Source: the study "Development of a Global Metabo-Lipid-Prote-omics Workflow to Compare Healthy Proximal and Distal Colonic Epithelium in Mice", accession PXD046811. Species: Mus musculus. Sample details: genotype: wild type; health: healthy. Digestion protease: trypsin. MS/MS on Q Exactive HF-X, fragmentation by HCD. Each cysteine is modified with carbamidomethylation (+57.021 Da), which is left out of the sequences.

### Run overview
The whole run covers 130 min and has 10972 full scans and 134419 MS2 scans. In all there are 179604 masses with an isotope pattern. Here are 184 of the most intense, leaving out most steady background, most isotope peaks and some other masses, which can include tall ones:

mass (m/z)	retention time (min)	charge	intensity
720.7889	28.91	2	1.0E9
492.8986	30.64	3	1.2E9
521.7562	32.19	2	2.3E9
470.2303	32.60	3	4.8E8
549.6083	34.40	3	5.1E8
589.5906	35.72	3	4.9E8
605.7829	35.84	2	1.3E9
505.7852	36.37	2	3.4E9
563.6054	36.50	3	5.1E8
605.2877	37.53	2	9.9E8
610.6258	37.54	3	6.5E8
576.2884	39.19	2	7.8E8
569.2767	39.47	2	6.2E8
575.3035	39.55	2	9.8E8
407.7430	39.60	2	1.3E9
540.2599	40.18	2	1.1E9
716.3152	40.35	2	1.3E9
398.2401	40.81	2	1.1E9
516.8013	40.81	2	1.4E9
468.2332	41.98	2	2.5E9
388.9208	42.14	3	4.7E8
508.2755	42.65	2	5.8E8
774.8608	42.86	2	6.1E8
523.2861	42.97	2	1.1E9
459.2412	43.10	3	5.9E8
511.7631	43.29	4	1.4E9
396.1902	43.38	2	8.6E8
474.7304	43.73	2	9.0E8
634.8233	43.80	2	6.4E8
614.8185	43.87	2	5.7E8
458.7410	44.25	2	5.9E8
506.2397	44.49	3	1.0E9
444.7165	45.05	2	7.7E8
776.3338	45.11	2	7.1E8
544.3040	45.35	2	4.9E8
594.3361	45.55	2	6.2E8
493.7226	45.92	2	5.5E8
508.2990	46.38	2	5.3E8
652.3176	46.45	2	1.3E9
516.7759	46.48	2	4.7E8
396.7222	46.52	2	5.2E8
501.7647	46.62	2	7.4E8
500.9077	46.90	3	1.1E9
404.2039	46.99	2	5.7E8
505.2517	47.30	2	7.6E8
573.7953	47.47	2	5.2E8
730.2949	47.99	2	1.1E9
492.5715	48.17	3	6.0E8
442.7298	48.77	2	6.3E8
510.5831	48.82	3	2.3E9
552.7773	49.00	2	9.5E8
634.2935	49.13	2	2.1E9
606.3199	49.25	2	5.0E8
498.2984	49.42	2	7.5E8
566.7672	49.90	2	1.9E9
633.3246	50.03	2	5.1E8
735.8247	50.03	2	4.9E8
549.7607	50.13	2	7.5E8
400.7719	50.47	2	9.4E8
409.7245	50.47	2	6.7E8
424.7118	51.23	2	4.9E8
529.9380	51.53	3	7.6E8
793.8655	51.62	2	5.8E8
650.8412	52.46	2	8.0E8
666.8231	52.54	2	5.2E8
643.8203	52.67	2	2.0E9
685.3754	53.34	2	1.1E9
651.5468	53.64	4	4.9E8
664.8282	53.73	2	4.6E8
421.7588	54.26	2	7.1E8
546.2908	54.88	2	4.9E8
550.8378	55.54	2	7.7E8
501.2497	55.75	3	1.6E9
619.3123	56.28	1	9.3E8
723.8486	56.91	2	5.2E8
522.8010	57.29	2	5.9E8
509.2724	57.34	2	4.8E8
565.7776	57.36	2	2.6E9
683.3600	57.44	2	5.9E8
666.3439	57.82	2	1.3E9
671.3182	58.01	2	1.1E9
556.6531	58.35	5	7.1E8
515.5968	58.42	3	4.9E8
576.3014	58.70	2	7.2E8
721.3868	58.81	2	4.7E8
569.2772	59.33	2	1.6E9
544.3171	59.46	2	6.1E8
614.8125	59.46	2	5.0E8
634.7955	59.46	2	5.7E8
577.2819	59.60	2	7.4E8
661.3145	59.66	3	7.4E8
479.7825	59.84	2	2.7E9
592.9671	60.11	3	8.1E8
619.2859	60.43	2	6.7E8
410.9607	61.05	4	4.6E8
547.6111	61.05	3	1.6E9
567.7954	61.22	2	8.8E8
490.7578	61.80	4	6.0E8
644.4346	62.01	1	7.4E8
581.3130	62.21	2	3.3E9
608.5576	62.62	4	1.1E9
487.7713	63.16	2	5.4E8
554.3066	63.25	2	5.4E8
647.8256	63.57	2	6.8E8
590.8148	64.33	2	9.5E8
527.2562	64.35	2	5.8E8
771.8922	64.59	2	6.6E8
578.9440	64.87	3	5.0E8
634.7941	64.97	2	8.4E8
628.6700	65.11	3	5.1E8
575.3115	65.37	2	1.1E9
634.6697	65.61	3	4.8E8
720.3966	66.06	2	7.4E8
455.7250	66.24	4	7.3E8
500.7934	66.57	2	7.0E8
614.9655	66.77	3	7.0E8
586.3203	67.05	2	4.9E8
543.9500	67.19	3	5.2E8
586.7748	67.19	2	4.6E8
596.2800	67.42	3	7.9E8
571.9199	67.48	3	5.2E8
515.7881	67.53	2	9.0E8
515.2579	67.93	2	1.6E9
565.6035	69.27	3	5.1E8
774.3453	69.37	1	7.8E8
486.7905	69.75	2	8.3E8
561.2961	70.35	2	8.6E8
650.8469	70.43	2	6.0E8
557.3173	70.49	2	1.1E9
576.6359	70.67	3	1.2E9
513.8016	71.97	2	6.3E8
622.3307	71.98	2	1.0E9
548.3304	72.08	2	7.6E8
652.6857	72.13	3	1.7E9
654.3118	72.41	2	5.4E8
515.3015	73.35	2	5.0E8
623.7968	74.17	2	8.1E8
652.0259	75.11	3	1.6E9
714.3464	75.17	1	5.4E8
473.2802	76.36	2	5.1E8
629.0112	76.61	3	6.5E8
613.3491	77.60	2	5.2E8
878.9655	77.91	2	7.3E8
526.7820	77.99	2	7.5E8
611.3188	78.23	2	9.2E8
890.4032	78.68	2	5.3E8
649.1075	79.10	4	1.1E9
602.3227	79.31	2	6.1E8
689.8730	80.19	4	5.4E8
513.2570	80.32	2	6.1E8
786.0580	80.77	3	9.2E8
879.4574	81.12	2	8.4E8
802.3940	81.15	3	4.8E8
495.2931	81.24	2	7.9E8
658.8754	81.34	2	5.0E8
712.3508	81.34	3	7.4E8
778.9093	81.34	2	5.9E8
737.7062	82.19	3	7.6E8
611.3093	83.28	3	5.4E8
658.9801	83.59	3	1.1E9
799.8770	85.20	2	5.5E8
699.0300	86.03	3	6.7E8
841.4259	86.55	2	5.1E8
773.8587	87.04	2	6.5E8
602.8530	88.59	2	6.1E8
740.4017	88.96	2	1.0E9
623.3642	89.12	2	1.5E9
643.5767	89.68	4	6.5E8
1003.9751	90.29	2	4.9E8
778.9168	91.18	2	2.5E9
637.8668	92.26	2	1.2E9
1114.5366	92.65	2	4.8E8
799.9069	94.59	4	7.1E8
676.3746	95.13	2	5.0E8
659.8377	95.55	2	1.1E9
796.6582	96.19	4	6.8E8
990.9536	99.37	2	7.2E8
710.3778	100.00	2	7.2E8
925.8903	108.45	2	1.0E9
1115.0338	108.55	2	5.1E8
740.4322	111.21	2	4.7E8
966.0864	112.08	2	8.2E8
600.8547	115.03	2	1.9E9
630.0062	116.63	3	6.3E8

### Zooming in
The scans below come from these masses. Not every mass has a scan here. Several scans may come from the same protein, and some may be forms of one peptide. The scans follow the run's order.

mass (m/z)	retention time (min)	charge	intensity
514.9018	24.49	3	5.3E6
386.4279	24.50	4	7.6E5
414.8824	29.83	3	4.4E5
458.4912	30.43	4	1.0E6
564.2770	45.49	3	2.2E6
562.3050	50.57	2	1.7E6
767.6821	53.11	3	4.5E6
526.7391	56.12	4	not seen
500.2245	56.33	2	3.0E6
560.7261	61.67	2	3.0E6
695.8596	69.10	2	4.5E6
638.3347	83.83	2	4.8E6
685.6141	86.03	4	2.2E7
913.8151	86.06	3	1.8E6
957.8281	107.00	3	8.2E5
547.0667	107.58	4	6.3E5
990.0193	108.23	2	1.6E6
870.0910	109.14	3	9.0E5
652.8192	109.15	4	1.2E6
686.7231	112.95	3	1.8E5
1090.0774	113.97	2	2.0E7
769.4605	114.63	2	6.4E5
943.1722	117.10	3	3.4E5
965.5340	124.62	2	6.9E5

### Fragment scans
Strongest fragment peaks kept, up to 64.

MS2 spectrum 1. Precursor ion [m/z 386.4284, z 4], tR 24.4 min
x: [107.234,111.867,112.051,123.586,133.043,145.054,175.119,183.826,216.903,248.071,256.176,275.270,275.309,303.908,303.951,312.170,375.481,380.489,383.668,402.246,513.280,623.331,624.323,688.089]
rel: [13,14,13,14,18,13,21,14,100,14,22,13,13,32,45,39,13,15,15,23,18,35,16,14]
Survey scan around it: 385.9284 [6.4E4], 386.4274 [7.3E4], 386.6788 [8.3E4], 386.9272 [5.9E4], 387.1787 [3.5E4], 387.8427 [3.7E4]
Best candidate: RVEQCSCPDVHR (confidence 0.90)
Ions assigned: {"imm C(cam)": 133.04, "y1": 175.12, "b2": 256.18, "y5 2+": 312.17, "y6-NH3 2+": 383.67, "b4": 513.28, "y5": 623.33}

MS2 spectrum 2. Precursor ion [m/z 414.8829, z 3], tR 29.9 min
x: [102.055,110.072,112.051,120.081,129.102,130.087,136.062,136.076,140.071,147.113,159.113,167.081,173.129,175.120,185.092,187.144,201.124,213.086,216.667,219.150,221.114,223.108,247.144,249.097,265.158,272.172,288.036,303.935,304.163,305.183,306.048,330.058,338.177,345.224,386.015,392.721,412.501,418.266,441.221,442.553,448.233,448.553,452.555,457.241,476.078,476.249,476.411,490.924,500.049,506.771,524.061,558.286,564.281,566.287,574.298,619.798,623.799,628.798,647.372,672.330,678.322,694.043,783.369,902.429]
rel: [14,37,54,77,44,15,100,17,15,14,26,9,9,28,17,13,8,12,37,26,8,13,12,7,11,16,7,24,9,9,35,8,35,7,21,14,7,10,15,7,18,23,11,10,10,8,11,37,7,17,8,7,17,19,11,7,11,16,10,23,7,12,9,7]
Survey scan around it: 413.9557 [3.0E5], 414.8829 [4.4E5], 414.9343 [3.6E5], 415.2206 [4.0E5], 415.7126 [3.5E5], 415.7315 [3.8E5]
Best candidate: ETVEHTQISAK (confidence 0.99)
Ions assigned: {"a1": 102.06, "imm H": 110.07, "y1-H2O": 129.10, "y1-NH3": 130.09, "y1": 147.11, "y2-NH3": 201.12, "b2-H2O": 213.09, "y3": 305.18, "y7 2+": 392.72, "y4": 418.27, "y8-H2O 2+": 448.23, "y8 2+": 457.24, "y9 2+": 506.77, "y6": 647.37}

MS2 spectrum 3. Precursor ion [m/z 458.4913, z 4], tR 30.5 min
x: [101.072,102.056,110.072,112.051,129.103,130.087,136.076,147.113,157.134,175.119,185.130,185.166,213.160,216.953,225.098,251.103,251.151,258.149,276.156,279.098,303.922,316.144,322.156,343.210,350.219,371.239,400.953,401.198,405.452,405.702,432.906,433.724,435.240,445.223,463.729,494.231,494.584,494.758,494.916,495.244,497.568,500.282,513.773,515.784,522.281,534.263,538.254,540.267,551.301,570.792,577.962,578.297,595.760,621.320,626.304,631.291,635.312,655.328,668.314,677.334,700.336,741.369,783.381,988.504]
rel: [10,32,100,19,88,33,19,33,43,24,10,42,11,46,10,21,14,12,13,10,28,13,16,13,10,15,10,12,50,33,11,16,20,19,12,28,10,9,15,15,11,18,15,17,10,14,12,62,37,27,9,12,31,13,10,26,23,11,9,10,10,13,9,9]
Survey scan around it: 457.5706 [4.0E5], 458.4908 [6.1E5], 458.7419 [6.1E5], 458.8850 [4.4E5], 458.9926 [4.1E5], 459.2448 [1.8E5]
Best candidate: VLHQRPNANAVHSMEK (confidence 0.99)
Ions assigned: {"imm Q": 101.07, "imm E": 102.06, "imm H": 110.07, "y1-H2O": 129.10, "y1-NH3": 130.09, "y1": 147.11, "a2": 185.17, "b2": 213.16, "y2-H2O": 258.15, "y2": 276.16, "y5 2+": 316.14, "b3": 350.22, "y7 2+": 401.20, "y14 4+": 405.45, "y14 4+ isotope": 405.70, "y15 4+": 433.72, "y4": 494.23, "y13 3+": 494.58, "y13 3+ isotope": 494.92, "b9 2+": 515.78, "y14 3+": 540.27, "b10 2+": 551.30, "y15 3+": 577.96, "y15 3+ isotope": 578.30, "y5": 631.29, "y12 2+": 677.33, "y13 2+": 741.37, "y7-H2O": 783.38}

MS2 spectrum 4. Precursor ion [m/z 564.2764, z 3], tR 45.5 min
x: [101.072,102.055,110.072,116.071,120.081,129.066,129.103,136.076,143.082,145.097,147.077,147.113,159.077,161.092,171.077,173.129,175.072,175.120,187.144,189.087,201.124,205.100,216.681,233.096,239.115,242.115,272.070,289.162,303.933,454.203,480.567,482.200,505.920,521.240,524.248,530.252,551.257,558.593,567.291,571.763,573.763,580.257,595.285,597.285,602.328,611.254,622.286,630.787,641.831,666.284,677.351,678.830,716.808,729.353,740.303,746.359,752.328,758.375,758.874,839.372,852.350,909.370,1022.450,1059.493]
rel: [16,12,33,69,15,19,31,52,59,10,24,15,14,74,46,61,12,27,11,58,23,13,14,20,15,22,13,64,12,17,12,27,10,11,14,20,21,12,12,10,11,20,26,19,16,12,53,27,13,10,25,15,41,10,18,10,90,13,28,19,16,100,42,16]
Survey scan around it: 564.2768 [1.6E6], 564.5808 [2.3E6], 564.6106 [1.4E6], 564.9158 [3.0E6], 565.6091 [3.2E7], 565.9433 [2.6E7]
Best candidate: SSYASQHSQLGQELR (confidence 0.90)
Ions assigned: {"imm Q": 101.07, "imm E": 102.06, "imm H": 110.07, "imm Y": 136.08, "a2": 147.08, "b2": 175.07, "y1": 175.12, "b11 2+": 573.76, "y5": 602.33, "y11 2+": 641.83, "y12 2+": 677.35, "y13 2+": 758.87}

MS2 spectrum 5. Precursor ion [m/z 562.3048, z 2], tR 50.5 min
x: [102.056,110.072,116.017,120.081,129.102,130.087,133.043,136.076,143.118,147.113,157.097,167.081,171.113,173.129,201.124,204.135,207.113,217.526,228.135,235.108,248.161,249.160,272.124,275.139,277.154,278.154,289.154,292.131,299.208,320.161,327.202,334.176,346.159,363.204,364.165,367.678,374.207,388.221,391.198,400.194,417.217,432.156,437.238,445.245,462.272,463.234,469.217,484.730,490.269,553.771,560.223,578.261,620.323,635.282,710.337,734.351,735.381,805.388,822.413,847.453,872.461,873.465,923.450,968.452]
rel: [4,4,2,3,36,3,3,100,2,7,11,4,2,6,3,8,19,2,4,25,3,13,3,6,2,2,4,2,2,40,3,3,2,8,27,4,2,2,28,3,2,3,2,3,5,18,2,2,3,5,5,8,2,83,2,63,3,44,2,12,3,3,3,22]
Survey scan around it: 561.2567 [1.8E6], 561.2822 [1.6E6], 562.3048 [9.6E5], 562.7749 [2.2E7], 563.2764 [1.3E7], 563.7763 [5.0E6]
Best candidate: no confident match
A peptide near this m/z would explain some peaks: GVYAVGDVCGK, charge 2, m/z 562.77; its peaks: y1 147.11, b2 157.10, y2 204.14, b3 320.16, y3 364.17, b4 391.20, y4 463.23, b5 490.27, y5 578.26, y6 635.28, y7 734.35, y8 805.39, y9 968.45

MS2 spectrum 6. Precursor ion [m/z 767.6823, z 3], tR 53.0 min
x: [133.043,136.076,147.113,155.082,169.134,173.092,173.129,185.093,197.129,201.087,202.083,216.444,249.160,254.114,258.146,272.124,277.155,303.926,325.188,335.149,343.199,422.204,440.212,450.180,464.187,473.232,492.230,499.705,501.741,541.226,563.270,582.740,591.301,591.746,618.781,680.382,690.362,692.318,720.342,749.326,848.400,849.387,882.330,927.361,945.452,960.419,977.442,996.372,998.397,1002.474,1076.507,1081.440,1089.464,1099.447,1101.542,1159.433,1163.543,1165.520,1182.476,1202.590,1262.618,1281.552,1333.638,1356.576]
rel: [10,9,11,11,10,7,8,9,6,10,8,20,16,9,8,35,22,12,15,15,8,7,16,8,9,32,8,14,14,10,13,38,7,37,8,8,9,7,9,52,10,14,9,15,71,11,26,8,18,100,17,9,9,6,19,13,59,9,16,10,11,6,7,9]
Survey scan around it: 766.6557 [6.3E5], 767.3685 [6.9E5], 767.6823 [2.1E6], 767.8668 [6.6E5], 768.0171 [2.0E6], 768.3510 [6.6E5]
Best candidate: DAEHNTVCATTVGPVGEASEEK (confidence 0.99)
Ions assigned: {"imm C(cam)": 133.04, "y1": 147.11, "GP internal": 155.08, "PV-CO internal": 169.13, "AT internal": 173.09, "PV internal": 197.13, "AE internal": 201.09, "y2-H2O": 258.15, "b8 2+": 464.19, "y9 2+": 473.23, "y4": 492.23, "b9 2+": 499.71, "y10 2+": 501.74, "b10-H2O 2+": 541.23, "y5": 563.27, "b11-H2O 2+": 591.75, "y6": 692.32, "y7": 749.33, "y8": 848.40, "b8": 927.36, "y9": 945.45, "b9": 998.40, "y10": 1002.47, "b10-H2O": 1081.44, "b10": 1099.45, "y11": 1101.54, "b11-H2O": 1182.48, "y12": 1202.59, "b12-H2O": 1281.55, "b13": 1356.58}

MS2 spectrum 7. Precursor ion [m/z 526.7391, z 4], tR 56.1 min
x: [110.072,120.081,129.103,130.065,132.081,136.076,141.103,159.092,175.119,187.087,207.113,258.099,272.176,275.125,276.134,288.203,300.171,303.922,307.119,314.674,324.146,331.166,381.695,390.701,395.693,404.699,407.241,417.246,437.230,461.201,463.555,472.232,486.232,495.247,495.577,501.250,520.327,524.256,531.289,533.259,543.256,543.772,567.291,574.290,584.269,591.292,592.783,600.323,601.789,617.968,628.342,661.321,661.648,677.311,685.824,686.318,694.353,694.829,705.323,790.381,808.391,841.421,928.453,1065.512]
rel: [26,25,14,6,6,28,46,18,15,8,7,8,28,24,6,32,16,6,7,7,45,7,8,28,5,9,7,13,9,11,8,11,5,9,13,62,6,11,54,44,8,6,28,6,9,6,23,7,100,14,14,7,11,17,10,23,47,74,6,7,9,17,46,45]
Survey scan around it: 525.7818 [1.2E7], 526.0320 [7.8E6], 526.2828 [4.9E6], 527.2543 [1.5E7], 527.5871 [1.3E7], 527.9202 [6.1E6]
Best candidate: SMAPYPFSHNPDMNPELR as its M+1 isotope (confidence 0.45); else SMAPYPFSHN(+0.98)PDMNPELR (confidence 0.25)
Deamidation and a 13C precursor both add about 1 Da.
Ions assigned for the leading candidate: {"imm H": 110.07, "imm F": 120.08, "imm Y": 136.08, "y1": 175.12, "y2": 288.20, "y5 2+": 314.67, "y3": 417.25, "y8 2+": 486.23, "y9 2+": 543.26, "y5": 628.34}

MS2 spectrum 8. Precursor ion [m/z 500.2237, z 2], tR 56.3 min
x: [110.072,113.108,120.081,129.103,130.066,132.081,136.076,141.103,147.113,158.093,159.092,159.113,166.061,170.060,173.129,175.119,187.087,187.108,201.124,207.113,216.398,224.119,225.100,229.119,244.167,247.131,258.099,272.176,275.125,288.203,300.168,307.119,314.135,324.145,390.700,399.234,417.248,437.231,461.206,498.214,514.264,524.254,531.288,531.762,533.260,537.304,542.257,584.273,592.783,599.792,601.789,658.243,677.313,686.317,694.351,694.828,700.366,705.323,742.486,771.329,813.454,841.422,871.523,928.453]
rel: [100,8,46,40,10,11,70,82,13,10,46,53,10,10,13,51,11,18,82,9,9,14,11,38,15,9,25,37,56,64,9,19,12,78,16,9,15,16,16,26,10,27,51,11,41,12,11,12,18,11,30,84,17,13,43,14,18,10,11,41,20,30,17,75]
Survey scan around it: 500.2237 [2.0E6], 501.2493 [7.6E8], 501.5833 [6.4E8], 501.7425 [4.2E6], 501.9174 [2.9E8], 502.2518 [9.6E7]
Best candidate: DLICYCR (confidence 0.99)
Ions assigned: {"imm Y": 136.08, "y1-NH3": 158.09, "y1": 175.12, "a2": 201.12, "b2": 229.12, "y3": 498.21, "y4": 658.24, "y5": 771.33}

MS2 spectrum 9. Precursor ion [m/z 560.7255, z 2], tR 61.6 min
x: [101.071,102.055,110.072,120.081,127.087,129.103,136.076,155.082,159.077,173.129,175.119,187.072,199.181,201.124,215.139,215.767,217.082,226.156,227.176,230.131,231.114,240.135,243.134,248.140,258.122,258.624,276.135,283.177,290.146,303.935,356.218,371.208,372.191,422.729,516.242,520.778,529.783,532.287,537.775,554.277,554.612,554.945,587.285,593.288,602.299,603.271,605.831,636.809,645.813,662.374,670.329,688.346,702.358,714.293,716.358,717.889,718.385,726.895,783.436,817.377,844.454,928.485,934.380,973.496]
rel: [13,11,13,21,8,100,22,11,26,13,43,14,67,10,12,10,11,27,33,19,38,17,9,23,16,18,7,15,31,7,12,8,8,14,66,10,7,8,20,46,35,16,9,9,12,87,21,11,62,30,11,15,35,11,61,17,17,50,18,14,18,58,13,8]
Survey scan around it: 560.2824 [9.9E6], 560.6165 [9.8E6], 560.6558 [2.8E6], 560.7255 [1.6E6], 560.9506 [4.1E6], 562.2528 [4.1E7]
Best candidate: DAGYCMEFK (confidence 0.90)
Ions assigned: {"imm E": 102.06, "imm F": 120.08, "y1-H2O": 129.10, "imm Y": 136.08, "a2": 159.08, "b2": 187.07, "y5": 714.29, "y7": 934.38}
Likely co-fragmented peptide: QFLSETEKLSPEDR, charge 3, m/z 560.28; its peaks: y1 175.12, b2 276.14, y2 290.15, y4 516.24, y5 603.27, y6 716.36, y7 844.45, y8 973.50

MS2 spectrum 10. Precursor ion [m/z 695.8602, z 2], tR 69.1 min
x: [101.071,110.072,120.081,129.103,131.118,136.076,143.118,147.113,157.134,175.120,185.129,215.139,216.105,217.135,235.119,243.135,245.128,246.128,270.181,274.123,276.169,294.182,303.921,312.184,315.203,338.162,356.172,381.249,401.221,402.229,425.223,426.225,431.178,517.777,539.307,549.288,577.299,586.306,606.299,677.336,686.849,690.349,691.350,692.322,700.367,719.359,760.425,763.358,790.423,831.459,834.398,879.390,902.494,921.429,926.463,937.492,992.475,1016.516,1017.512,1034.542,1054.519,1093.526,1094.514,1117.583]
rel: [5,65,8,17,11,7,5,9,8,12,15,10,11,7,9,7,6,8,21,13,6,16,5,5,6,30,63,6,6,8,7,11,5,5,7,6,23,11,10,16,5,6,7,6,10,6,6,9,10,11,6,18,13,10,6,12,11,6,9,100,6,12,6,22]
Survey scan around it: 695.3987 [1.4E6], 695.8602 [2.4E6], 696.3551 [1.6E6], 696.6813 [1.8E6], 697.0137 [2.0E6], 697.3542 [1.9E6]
Best candidate: AFHPFIAGPYNR as its M+1 isotope (confidence 0.90)
Ions assigned: {"imm H": 110.07, "imm F": 120.08, "imm Y": 136.08, "IA-CO internal": 157.13, "y1": 175.12, "IA internal": 185.13, "PF-CO internal": 217.14, "HP internal": 235.12, "PF internal": 245.13, "b3-H2O": 338.16, "b3": 356.17, "y9 2+": 517.78, "y10 2+": 586.31, "y5": 606.30, "y6": 677.34, "parent-NH3 2+": 686.85, "y7": 790.42, "y8": 937.49, "y9-NH3": 1017.51, "y9": 1034.54}
Likely co-fragmented peptide: DRVEISPEQLSAASTEAER, charge 3, m/z 696.68; its peaks: y6 692.32, b6 700.37, y7 763.36, y8 834.40, y9 921.43, b8 926.46, b9 1054.52

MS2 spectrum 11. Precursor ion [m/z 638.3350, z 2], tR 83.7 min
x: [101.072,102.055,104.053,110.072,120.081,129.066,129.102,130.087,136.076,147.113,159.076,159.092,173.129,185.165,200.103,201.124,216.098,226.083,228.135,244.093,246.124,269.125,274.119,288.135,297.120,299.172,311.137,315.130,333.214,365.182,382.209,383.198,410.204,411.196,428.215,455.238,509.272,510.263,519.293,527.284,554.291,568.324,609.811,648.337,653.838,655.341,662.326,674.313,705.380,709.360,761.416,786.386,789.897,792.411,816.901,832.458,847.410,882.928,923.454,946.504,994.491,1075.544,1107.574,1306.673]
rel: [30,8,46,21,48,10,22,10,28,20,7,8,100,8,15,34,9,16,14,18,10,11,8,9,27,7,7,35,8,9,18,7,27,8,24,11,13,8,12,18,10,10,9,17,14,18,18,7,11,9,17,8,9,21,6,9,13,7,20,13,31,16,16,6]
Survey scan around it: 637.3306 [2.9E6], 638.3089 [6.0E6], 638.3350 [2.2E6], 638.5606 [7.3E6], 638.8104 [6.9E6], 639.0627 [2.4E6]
Best candidate: SLENAIEWSVK (confidence 0.99)
Ions assigned: {"imm E": 102.06, "y1-H2O": 129.10, "y1-NH3": 130.09, "y1": 147.11, "imm W": 159.09, "a2": 173.13, "b2": 201.12, "ENA-H2O internal": 297.12, "NAI internal": 299.17, "ENA internal": 315.13, "y3": 333.21, "LENA internal": 428.22, "y4": 519.29, "y5": 648.34, "y6": 761.42, "y7": 832.46, "y8": 946.50, "y9": 1075.54}

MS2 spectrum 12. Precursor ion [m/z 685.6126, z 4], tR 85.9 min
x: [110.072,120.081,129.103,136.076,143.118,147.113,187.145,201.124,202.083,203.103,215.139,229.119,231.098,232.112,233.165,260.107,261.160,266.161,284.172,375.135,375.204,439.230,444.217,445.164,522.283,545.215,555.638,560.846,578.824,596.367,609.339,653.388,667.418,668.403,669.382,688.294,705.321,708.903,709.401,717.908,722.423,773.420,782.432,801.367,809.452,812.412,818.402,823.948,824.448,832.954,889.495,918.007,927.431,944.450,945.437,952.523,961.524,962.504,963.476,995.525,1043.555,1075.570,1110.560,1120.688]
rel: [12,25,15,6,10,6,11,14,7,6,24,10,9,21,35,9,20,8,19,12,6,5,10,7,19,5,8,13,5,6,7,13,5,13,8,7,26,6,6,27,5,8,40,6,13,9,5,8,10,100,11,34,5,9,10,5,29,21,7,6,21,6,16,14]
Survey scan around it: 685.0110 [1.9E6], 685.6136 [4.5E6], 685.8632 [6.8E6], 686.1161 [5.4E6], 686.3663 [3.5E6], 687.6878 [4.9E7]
Best candidate: IFNSGADLSGITEENAPLKLSQAVHK (confidence 0.99)
Ions assigned: {"imm H": 110.07, "imm F": 120.08, "y1-H2O": 129.10, "y1": 147.11, "IT-CO internal": 187.15, "LS internal": 201.12, "NS internal": 202.08, "TE-CO internal": 203.10, "IT internal": 215.14, "DL internal": 229.12, "TE internal": 231.10, "a2": 233.17, "b2": 261.16, "y2-H2O": 266.16, "y2": 284.17, "b3": 375.20, "y15 3+": 555.64, "y10 2+": 560.85, "y11 2+": 596.37, "y12 2+": 653.39, "PLKLSQ internal": 667.42, "b7-NH3": 688.29, "b7": 705.32, "y13-H2O 2+": 708.90, "y13-NH3 2+": 709.40, "y13 2+": 717.91, "y14-H2O 2+": 773.42, "y14 2+": 782.43, "b8": 818.40, "y15-H2O 2+": 823.95, "y15-H2O 2+ isotope": 824.45, "y15 2+": 832.95, "y16 2+": 889.50, "y17 2+": 918.01, "b10-H2O": 944.45, "b10-NH3": 945.44, "y18-H2O 2+": 952.52, "y18 2+": 961.52, "y20 2+": 1075.57, "y10": 1120.69}
Likely co-fragmented peptide: CVDWSIAVYTR, charge 2, m/z 685.33; its peaks: b2 260.11, b3 375.14, y3 439.23, y5 609.34, y6 722.42, y7 809.45, y9 1110.56

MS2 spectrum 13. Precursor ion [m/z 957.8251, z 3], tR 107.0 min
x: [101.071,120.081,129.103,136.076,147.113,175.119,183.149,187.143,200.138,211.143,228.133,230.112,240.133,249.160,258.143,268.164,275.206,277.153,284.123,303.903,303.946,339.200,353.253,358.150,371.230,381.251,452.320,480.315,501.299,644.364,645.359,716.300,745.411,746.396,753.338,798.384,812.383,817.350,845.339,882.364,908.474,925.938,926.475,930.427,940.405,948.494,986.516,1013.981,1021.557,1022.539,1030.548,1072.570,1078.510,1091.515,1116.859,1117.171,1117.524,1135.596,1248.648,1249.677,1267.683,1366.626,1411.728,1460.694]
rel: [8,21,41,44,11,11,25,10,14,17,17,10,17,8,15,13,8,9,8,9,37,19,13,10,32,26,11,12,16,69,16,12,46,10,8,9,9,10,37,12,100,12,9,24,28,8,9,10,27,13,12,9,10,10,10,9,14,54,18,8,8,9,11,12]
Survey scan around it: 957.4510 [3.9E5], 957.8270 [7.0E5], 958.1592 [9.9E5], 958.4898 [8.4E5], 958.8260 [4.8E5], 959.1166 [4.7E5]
Best candidate: EKIPLQFSEDCLYLNIYTPADLTK (confidence 0.90)
Ions assigned: {"imm Q": 101.07, "imm F": 120.08, "y1-H2O": 129.10, "imm Y": 136.08, "y1": 147.11, "IP-CO internal": 183.15, "LN-CO internal": 200.14, "IP internal": 211.14, "LN internal": 228.13, "b2-H2O": 240.13, "LY-CO internal": 249.16, "b2": 258.14, "LY internal": 277.15, "PAD internal": 284.12, "PLQ internal": 339.20, "b3": 371.23, "KIPL internal": 452.32, "y6": 644.36, "y7": 745.41, "b13 2+": 812.38, "y8": 908.47, "b15 2+": 925.94, "y9": 1021.56, "b9": 1072.57, "y10": 1135.60, "y12": 1411.73, "b12": 1460.69}

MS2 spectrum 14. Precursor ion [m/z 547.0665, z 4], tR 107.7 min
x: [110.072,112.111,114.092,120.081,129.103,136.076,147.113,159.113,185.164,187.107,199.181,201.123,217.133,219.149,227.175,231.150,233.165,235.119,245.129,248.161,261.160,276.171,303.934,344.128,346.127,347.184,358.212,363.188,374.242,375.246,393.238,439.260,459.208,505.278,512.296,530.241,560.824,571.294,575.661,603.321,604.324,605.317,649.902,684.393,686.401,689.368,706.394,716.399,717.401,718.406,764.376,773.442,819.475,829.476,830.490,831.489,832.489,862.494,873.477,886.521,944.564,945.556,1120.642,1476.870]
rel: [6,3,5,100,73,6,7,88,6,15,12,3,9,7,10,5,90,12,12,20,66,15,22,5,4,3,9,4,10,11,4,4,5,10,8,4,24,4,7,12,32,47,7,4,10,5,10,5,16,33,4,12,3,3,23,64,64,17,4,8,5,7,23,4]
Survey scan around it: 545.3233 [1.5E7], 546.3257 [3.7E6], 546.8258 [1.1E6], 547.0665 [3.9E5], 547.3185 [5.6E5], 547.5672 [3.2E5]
Best candidate: SVFKPFIFVPHISPLLDTK (confidence 0.99)
Ions assigned: {"imm H": 110.07, "imm F": 120.08, "y1-H2O": 129.10, "y1": 147.11, "a2": 159.11, "b2": 187.11, "y2": 248.16, "PFI internal": 358.21, "y3": 363.19, "PFIF internal": 505.28, "y9 2+": 512.30, "y10 2+": 560.82, "b6-NH3": 689.37, "b6": 706.39, "y7": 773.44, "b7": 819.48, "y15 2+": 862.49, "y8": 886.52, "y10": 1120.64}

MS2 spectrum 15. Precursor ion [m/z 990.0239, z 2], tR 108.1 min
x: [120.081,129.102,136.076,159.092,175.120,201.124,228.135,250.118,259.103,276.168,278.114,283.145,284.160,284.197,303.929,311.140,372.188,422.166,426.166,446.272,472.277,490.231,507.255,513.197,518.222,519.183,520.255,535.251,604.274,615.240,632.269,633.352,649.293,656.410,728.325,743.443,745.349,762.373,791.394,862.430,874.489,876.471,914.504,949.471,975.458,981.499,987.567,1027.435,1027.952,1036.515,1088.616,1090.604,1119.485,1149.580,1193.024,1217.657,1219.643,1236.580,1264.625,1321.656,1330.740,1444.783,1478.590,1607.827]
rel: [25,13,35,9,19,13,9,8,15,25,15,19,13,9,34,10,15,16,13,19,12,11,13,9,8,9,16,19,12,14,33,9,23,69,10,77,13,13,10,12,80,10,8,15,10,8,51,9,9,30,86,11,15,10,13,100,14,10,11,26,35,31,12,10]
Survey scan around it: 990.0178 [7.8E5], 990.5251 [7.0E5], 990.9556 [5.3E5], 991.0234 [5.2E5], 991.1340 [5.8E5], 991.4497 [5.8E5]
Best candidate: ISGNYNLETLMSPLGITR (confidence 0.99)
Ions assigned: {"imm Y": 136.08, "y1": 175.12, "b2": 201.12, "NL internal": 228.14, "NY-CO internal": 250.12, "SGN internal": 259.10, "y2": 276.17, "NY internal": 278.11, "LGI internal": 284.20, "b4": 372.19, "SGNY internal": 422.17, "y4": 446.27, "a5": 507.26, "b5-NH3": 518.22, "b5": 535.25, "b6-NH3": 632.27, "b6": 649.29, "y6": 656.41, "y7": 743.44, "b7-NH3": 745.35, "b7": 762.37, "y8": 874.49, "parent-NH3 2+": 981.50, "y9": 987.57, "y10": 1088.62, "y11": 1217.66, "y12": 1330.74, "y13": 1444.78}

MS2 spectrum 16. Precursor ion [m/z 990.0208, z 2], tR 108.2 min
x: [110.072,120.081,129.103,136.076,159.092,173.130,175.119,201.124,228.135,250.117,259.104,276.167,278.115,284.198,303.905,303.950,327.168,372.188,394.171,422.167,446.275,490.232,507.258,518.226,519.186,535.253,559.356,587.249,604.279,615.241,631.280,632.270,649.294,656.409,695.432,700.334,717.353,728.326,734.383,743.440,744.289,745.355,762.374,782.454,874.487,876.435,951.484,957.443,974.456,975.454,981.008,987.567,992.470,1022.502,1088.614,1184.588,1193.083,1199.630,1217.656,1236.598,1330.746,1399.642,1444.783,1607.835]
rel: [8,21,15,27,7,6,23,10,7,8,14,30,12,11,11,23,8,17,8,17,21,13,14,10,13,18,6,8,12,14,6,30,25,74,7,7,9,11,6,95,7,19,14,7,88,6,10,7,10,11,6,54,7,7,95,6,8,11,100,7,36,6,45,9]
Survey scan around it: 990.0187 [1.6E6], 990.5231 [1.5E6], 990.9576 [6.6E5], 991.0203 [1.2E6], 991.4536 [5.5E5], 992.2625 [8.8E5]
The same precursor as scan 15 and at about the same time. The peaks in common include scan 15's y6, y7, y8, y9, y10, y11, y12 and y13.
Best candidate: ISGNYNLETLMSPLGITR (confidence 0.99)
Ions assigned: {"imm Y": 136.08, "a2": 173.13, "y1": 175.12, "b2": 201.12, "NL internal": 228.14, "NY-CO internal": 250.12, "SGN internal": 259.10, "y2": 276.17, "NY internal": 278.12, "LGI internal": 284.20, "b4": 372.19, "SGNY internal": 422.17, "y4": 446.28, "a5": 507.26, "b5-NH3": 518.23, "b5": 535.25, "y5": 559.36, "b6-H2O": 631.28, "b6-NH3": 632.27, "b6": 649.29, "y6": 656.41, "a7": 734.38, "y7": 743.44, "b7-NH3": 745.36, "b7": 762.37, "y8": 874.49, "b9-H2O": 974.46, "b9-H2O isotope": 975.45, "parent-H2O 2+": 981.01, "y9": 987.57, "b9": 992.47, "y10": 1088.61, "y11": 1217.66, "b11": 1236.60, "y12": 1330.75, "y13": 1444.78, "y14": 1607.84}

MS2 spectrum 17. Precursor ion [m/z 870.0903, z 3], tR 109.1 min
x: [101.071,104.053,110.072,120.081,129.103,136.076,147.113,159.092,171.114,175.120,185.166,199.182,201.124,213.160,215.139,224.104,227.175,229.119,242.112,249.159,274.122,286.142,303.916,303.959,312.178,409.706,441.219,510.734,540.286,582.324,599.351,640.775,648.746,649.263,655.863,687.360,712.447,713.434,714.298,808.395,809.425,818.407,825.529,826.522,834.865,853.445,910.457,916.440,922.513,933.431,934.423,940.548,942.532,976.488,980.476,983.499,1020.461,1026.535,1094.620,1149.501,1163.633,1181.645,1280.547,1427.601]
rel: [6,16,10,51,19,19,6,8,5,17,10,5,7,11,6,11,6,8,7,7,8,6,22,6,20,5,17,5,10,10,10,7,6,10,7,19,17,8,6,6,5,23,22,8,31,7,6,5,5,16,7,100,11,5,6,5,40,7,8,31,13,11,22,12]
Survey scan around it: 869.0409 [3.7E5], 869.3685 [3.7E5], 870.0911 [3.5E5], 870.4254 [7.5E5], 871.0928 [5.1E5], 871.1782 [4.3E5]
Best candidate: ERISLLLDPGSFMESDMFVEHR (confidence 0.99)
Ions assigned: {"imm M": 104.05, "imm H": 110.07, "imm F": 120.08, "y1": 175.12, "LL-CO internal": 199.18, "IS internal": 201.12, "PGS-H2O internal": 224.10, "LL internal": 227.18, "LD internal": 229.12, "PGS internal": 242.11, "y2": 312.18, "y6 2+": 409.71, "y3": 441.22, "y8 2+": 510.73, "y4": 540.29, "b5-NH3": 582.32, "b5": 599.35, "y10 2+": 640.78, "PGSFME internal": 649.26, "b12-H2O 2+": 655.86, "y5": 687.36, "b6": 712.45, "y11 2+": 714.30, "y6": 818.41, "b7": 825.53, "y14 2+": 834.87, "y7": 933.43, "b8": 940.55, "y8": 1020.46, "b10": 1094.62, "y9": 1149.50, "b11-H2O": 1163.63, "b11": 1181.65, "y10": 1280.55, "y11": 1427.60}

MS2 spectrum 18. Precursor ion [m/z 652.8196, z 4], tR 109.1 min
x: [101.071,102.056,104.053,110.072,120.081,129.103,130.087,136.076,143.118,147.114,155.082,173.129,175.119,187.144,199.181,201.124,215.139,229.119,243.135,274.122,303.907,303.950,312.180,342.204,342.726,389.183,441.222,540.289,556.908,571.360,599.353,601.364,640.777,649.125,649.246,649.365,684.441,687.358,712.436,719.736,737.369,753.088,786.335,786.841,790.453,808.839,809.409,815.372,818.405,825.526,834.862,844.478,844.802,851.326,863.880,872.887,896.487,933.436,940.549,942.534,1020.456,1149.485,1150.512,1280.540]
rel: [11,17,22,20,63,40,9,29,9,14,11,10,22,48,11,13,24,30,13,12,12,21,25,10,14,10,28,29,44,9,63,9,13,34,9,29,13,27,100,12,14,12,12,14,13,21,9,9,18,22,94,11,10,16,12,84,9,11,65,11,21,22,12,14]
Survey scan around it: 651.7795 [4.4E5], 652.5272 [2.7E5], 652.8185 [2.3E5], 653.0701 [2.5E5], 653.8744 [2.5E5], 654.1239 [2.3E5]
The same neutral mass as scan 17, at another charge and at about the same time. Shared peaks include that scan's y4, y5, y6, y7, y8, y10, y10 2+ and y14 2+.
Best candidate: ERISLLLDPGSFMESDMFVEHR (confidence 0.99)
Ions assigned: {"a1": 102.06, "imm M": 104.05, "imm H": 110.07, "imm F": 120.08, "PG internal": 155.08, "IS-CO internal": 173.13, "y1": 175.12, "IS internal": 201.12, "LD internal": 229.12, "y2": 312.18, "LLD internal": 342.20, "PGSF internal": 389.18, "y3": 441.22, "y4": 540.29, "y14 3+": 556.91, "a5": 571.36, "b5": 599.35, "y10 2+": 640.78, "a6": 684.44, "y5": 687.36, "b6": 712.44, "y13 2+": 786.34, "y13 2+ isotope": 786.84, "y6": 818.41, "b7": 825.53, "y14 2+": 834.86, "y7": 933.44, "b8": 940.55, "y8": 1020.46, "y10": 1280.54}

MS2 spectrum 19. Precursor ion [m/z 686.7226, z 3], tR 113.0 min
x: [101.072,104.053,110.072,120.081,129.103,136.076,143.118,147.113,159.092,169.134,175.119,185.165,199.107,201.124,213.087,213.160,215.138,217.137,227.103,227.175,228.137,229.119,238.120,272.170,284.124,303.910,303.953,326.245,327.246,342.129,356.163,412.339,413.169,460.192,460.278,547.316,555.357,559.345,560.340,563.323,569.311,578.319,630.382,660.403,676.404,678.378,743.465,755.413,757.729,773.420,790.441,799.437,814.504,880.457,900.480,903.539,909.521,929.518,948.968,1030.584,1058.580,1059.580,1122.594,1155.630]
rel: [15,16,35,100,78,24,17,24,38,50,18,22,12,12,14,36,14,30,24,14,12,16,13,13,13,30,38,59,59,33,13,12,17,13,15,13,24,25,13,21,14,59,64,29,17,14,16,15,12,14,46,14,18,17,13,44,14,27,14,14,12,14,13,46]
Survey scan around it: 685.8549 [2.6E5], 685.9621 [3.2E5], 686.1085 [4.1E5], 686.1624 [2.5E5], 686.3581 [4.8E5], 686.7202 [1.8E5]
Best candidate: KSSFLLNLPEDAIAVAIEK (confidence 0.99)
Ions assigned: {"imm F": 120.08, "y1-H2O": 129.10, "y1": 147.11, "b2-NH3": 199.11, "PED internal": 342.13, "PEDA internal": 413.17, "y4": 460.28, "y5": 559.35, "b5": 563.32, "y11-H2O 2+": 569.31, "y11 2+": 578.32, "y6": 630.38, "b6": 676.40, "y7": 743.47, "b7-NH3": 773.42, "b7": 790.44, "y8": 814.50, "b8": 903.54, "y9": 929.52, "y10": 1058.58, "y10 isotope": 1059.58, "y11": 1155.63}

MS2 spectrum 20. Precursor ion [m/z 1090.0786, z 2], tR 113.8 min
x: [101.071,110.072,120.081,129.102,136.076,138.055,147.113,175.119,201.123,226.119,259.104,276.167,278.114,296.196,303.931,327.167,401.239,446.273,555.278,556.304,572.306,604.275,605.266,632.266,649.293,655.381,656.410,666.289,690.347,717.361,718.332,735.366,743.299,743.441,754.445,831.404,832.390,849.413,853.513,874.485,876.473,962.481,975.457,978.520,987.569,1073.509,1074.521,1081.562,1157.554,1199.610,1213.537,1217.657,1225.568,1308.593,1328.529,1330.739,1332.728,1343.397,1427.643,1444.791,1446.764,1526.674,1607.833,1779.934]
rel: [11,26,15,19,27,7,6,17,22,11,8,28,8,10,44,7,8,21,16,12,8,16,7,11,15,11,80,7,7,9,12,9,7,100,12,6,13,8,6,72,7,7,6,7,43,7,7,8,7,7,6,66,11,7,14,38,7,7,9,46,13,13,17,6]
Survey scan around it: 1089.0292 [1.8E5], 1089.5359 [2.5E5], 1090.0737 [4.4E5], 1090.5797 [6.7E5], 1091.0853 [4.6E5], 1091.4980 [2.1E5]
Against scan 15, this peptide measures about 200.11 Da heavier. The peaks in common include scan 15's y4, y6, y7, y8, y9, y11, y12 and y13. Moved by the same mass: that scan's b4 to 572.31 (b6 here), b5 to 735.37 (b7 here), b6 to 849.41 (b8 here).
Best candidate: LSISGNYNLETLMSPLGITR (confidence 0.99)
Ions assigned: {"imm Y": 136.08, "y1": 175.12, "b2": 201.12, "SGN internal": 259.10, "y2": 276.17, "NY internal": 278.11, "b3-H2O": 296.20, "b4": 401.24, "y4": 446.27, "b6-NH3": 555.28, "b6": 572.31, "y6": 656.41, "b7-H2O": 717.36, "b7-NH3": 718.33, "b7": 735.37, "y7": 743.44, "b8-H2O": 831.40, "b8-NH3": 832.39, "b8": 849.41, "y8": 874.49, "y9": 987.57, "b10-NH3": 1074.52, "parent-NH3 2+": 1081.56, "y11": 1217.66, "y12": 1330.74, "y13": 1444.79, "y14": 1607.83}

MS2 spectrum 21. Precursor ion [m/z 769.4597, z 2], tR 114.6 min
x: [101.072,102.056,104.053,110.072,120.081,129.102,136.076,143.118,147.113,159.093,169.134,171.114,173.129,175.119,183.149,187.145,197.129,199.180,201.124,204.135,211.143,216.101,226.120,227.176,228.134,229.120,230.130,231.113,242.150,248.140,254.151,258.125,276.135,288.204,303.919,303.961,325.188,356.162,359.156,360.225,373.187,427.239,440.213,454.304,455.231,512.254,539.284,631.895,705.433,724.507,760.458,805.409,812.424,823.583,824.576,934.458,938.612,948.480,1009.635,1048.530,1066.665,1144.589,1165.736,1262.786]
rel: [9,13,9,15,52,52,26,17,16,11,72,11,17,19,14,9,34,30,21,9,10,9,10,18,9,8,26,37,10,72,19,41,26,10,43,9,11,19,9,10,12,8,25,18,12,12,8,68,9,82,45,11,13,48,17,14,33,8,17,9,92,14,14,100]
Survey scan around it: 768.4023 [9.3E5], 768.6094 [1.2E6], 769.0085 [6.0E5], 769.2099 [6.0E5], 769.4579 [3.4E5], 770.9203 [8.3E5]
Best candidate: QFPVGADVPLLILR (confidence 0.99)
Ions assigned: {"a1": 101.07, "imm F": 120.08, "PV-CO internal": 169.13, "y1": 175.12, "PL-CO internal": 183.15, "PV internal": 197.13, "LL-CO internal": 199.18, "PL internal": 211.14, "LL internal": 227.18, "VGA internal": 228.13, "a2": 248.14, "PVG internal": 254.15, "b2-H2O": 258.13, "b2": 276.14, "y2": 288.20, "PVGA internal": 325.19, "b3-NH3": 356.16, "b3": 373.19, "PVGAD internal": 440.21, "b4-NH3": 455.23, "b5-NH3": 512.25, "PVGADV internal": 539.28, "y12 2+": 631.90, "y13 2+": 705.43, "y6": 724.51, "parent-H2O 2+": 760.46, "y7": 823.58, "y8": 938.61, "y9": 1009.64, "y10": 1066.67, "y11": 1165.74, "y12": 1262.79}

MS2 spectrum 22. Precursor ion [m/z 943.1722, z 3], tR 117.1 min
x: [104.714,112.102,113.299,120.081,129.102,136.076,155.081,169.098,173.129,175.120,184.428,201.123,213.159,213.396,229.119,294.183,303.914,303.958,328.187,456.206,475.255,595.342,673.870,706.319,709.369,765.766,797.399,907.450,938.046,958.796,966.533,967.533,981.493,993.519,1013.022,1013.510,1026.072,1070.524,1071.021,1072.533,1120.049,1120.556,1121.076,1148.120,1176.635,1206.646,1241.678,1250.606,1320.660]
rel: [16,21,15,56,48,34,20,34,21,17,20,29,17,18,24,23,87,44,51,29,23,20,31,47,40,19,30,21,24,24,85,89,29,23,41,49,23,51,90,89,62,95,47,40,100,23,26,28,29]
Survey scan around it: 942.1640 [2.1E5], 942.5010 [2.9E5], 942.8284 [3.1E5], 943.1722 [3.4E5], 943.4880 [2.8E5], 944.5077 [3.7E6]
Best candidate: none found

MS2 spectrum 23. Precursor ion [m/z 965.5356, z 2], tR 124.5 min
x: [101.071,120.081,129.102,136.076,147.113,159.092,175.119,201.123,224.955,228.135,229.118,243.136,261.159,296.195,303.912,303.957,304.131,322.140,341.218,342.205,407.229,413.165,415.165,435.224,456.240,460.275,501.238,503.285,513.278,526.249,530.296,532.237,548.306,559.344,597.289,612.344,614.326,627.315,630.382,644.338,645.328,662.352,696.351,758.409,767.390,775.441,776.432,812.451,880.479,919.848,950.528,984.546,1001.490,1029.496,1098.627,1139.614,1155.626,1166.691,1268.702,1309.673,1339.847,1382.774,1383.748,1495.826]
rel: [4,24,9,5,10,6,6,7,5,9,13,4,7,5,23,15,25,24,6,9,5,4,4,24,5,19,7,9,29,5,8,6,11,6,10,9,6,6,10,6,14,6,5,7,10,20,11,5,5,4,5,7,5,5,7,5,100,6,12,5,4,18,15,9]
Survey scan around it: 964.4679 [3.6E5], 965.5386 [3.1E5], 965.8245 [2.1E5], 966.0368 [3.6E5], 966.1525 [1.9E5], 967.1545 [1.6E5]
Against scan 19, the neutral mass is about 128.09 Da lighter. The peaks in common include that scan's y1, y4, y5, y6 and y11. Moved by the same mass: scan 19's b5 to 435.22 (b4 here), b6 to 548.31 (b5 here), b7 to 662.35 (b6 here), b8 to 775.44 (b7 here).
Best candidate: SSFLLNLPEDAIAVAIEK (confidence 0.99)
Ions assigned: {"imm F": 120.08, "y1-H2O": 129.10, "y1": 147.11, "LN internal": 228.14, "IE internal": 243.14, "FL internal": 261.16, "b3-H2O": 304.13, "b3": 322.14, "LLN internal": 341.22, "a4": 407.23, "PEDA internal": 413.17, "b4": 435.22, "y4": 460.28, "PEDAI internal": 526.25, "b5-H2O": 530.30, "b5": 548.31, "y5": 559.34, "PEDAIA internal": 597.29, "y6": 630.38, "b6-H2O": 644.34, "b6-NH3": 645.33, "b6": 662.35, "b7-NH3": 758.41, "b7": 775.44, "y11": 1155.63, "y12": 1268.70, "y14": 1495.83}

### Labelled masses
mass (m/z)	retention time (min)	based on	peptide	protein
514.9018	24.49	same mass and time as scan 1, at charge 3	RVEQCSCPDVHR	Sbspon
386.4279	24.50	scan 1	RVEQCSCPDVHR	Sbspon
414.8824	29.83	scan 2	ETVEHTQISAK	Magi3
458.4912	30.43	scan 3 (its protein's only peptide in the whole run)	VLHQRPNANAVHSMEK	Hdac4 (rests on one peptide)
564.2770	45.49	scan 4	SSYASQHSQLGQELR	Pkp4
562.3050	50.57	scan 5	unlabelled	-
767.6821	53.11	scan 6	DAEHNTVCATTVGPVGEASEEK	Son
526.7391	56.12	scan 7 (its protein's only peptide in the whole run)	SMAPYPFSHNPDMNPELR as its M+1 isotope (only a guess)	Mideas, if the peptide is right (rests on one peptide)
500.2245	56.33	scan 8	DLICYCR	Defa20 (or a close relative)
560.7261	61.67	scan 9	DAGYCMEFK	Sbspon
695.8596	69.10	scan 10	AFHPFIAGPYNR as its M+1 isotope	Hdlbp
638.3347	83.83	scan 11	SLENAIEWSVK	Ppme1
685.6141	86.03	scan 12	IFNSGADLSGITEENAPLKLSQAVHK	Serpina1e
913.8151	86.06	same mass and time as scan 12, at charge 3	IFNSGADLSGITEENAPLKLSQAVHK	Serpina1e
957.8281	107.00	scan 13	EKIPLQFSEDCLYLNIYTPADLTK	Ces1e
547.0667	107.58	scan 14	SVFKPFIFVPHISPLLDTK	Scrn3
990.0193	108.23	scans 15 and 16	ISGNYNLETLMSPLGITR	Serpina1e
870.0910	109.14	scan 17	ERISLLLDPGSFMESDMFVEHR	Pccb
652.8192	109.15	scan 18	ERISLLLDPGSFMESDMFVEHR	Pccb
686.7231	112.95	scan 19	KSSFLLNLPEDAIAVAIEK	Ces1e
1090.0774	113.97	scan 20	LSISGNYNLETLMSPLGITR	Serpina1e
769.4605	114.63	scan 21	QFPVGADVPLLILR	Magi3
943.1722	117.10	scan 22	unlabelled	-
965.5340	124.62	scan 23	SSFLLNLPEDAIAVAIEK	Ces1e

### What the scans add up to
- Scans 1 and 9: 2 peptides of Somatomedin-B and thrombospondin type-1 domain-containing protein (Sbspon, Q3UPR9). These scans cover residues 165-173 and 249-260 of its 264 residues.
- Scans 2 and 21: 2 peptides of Membrane-associated guanylate kinase, WW and PDZ domain-containing protein 3 (Magi3, Q9EQJ9). These scans cover residues 644-657 and 1394-1404 of its 1476 residues.
- Scans 12, 15, 16 and 20: 3 peptides of Alpha-1-antitrypsin 1-5 (Serpina1e, Q00898). These scans cover residues 309-354 of its 413 residues.
- Scans 13, 19 and 23: 3 peptides of Carboxylesterase 1E (Ces1e, Q64176). These scans cover residues 107-130 and 383-401 of its 562 residues.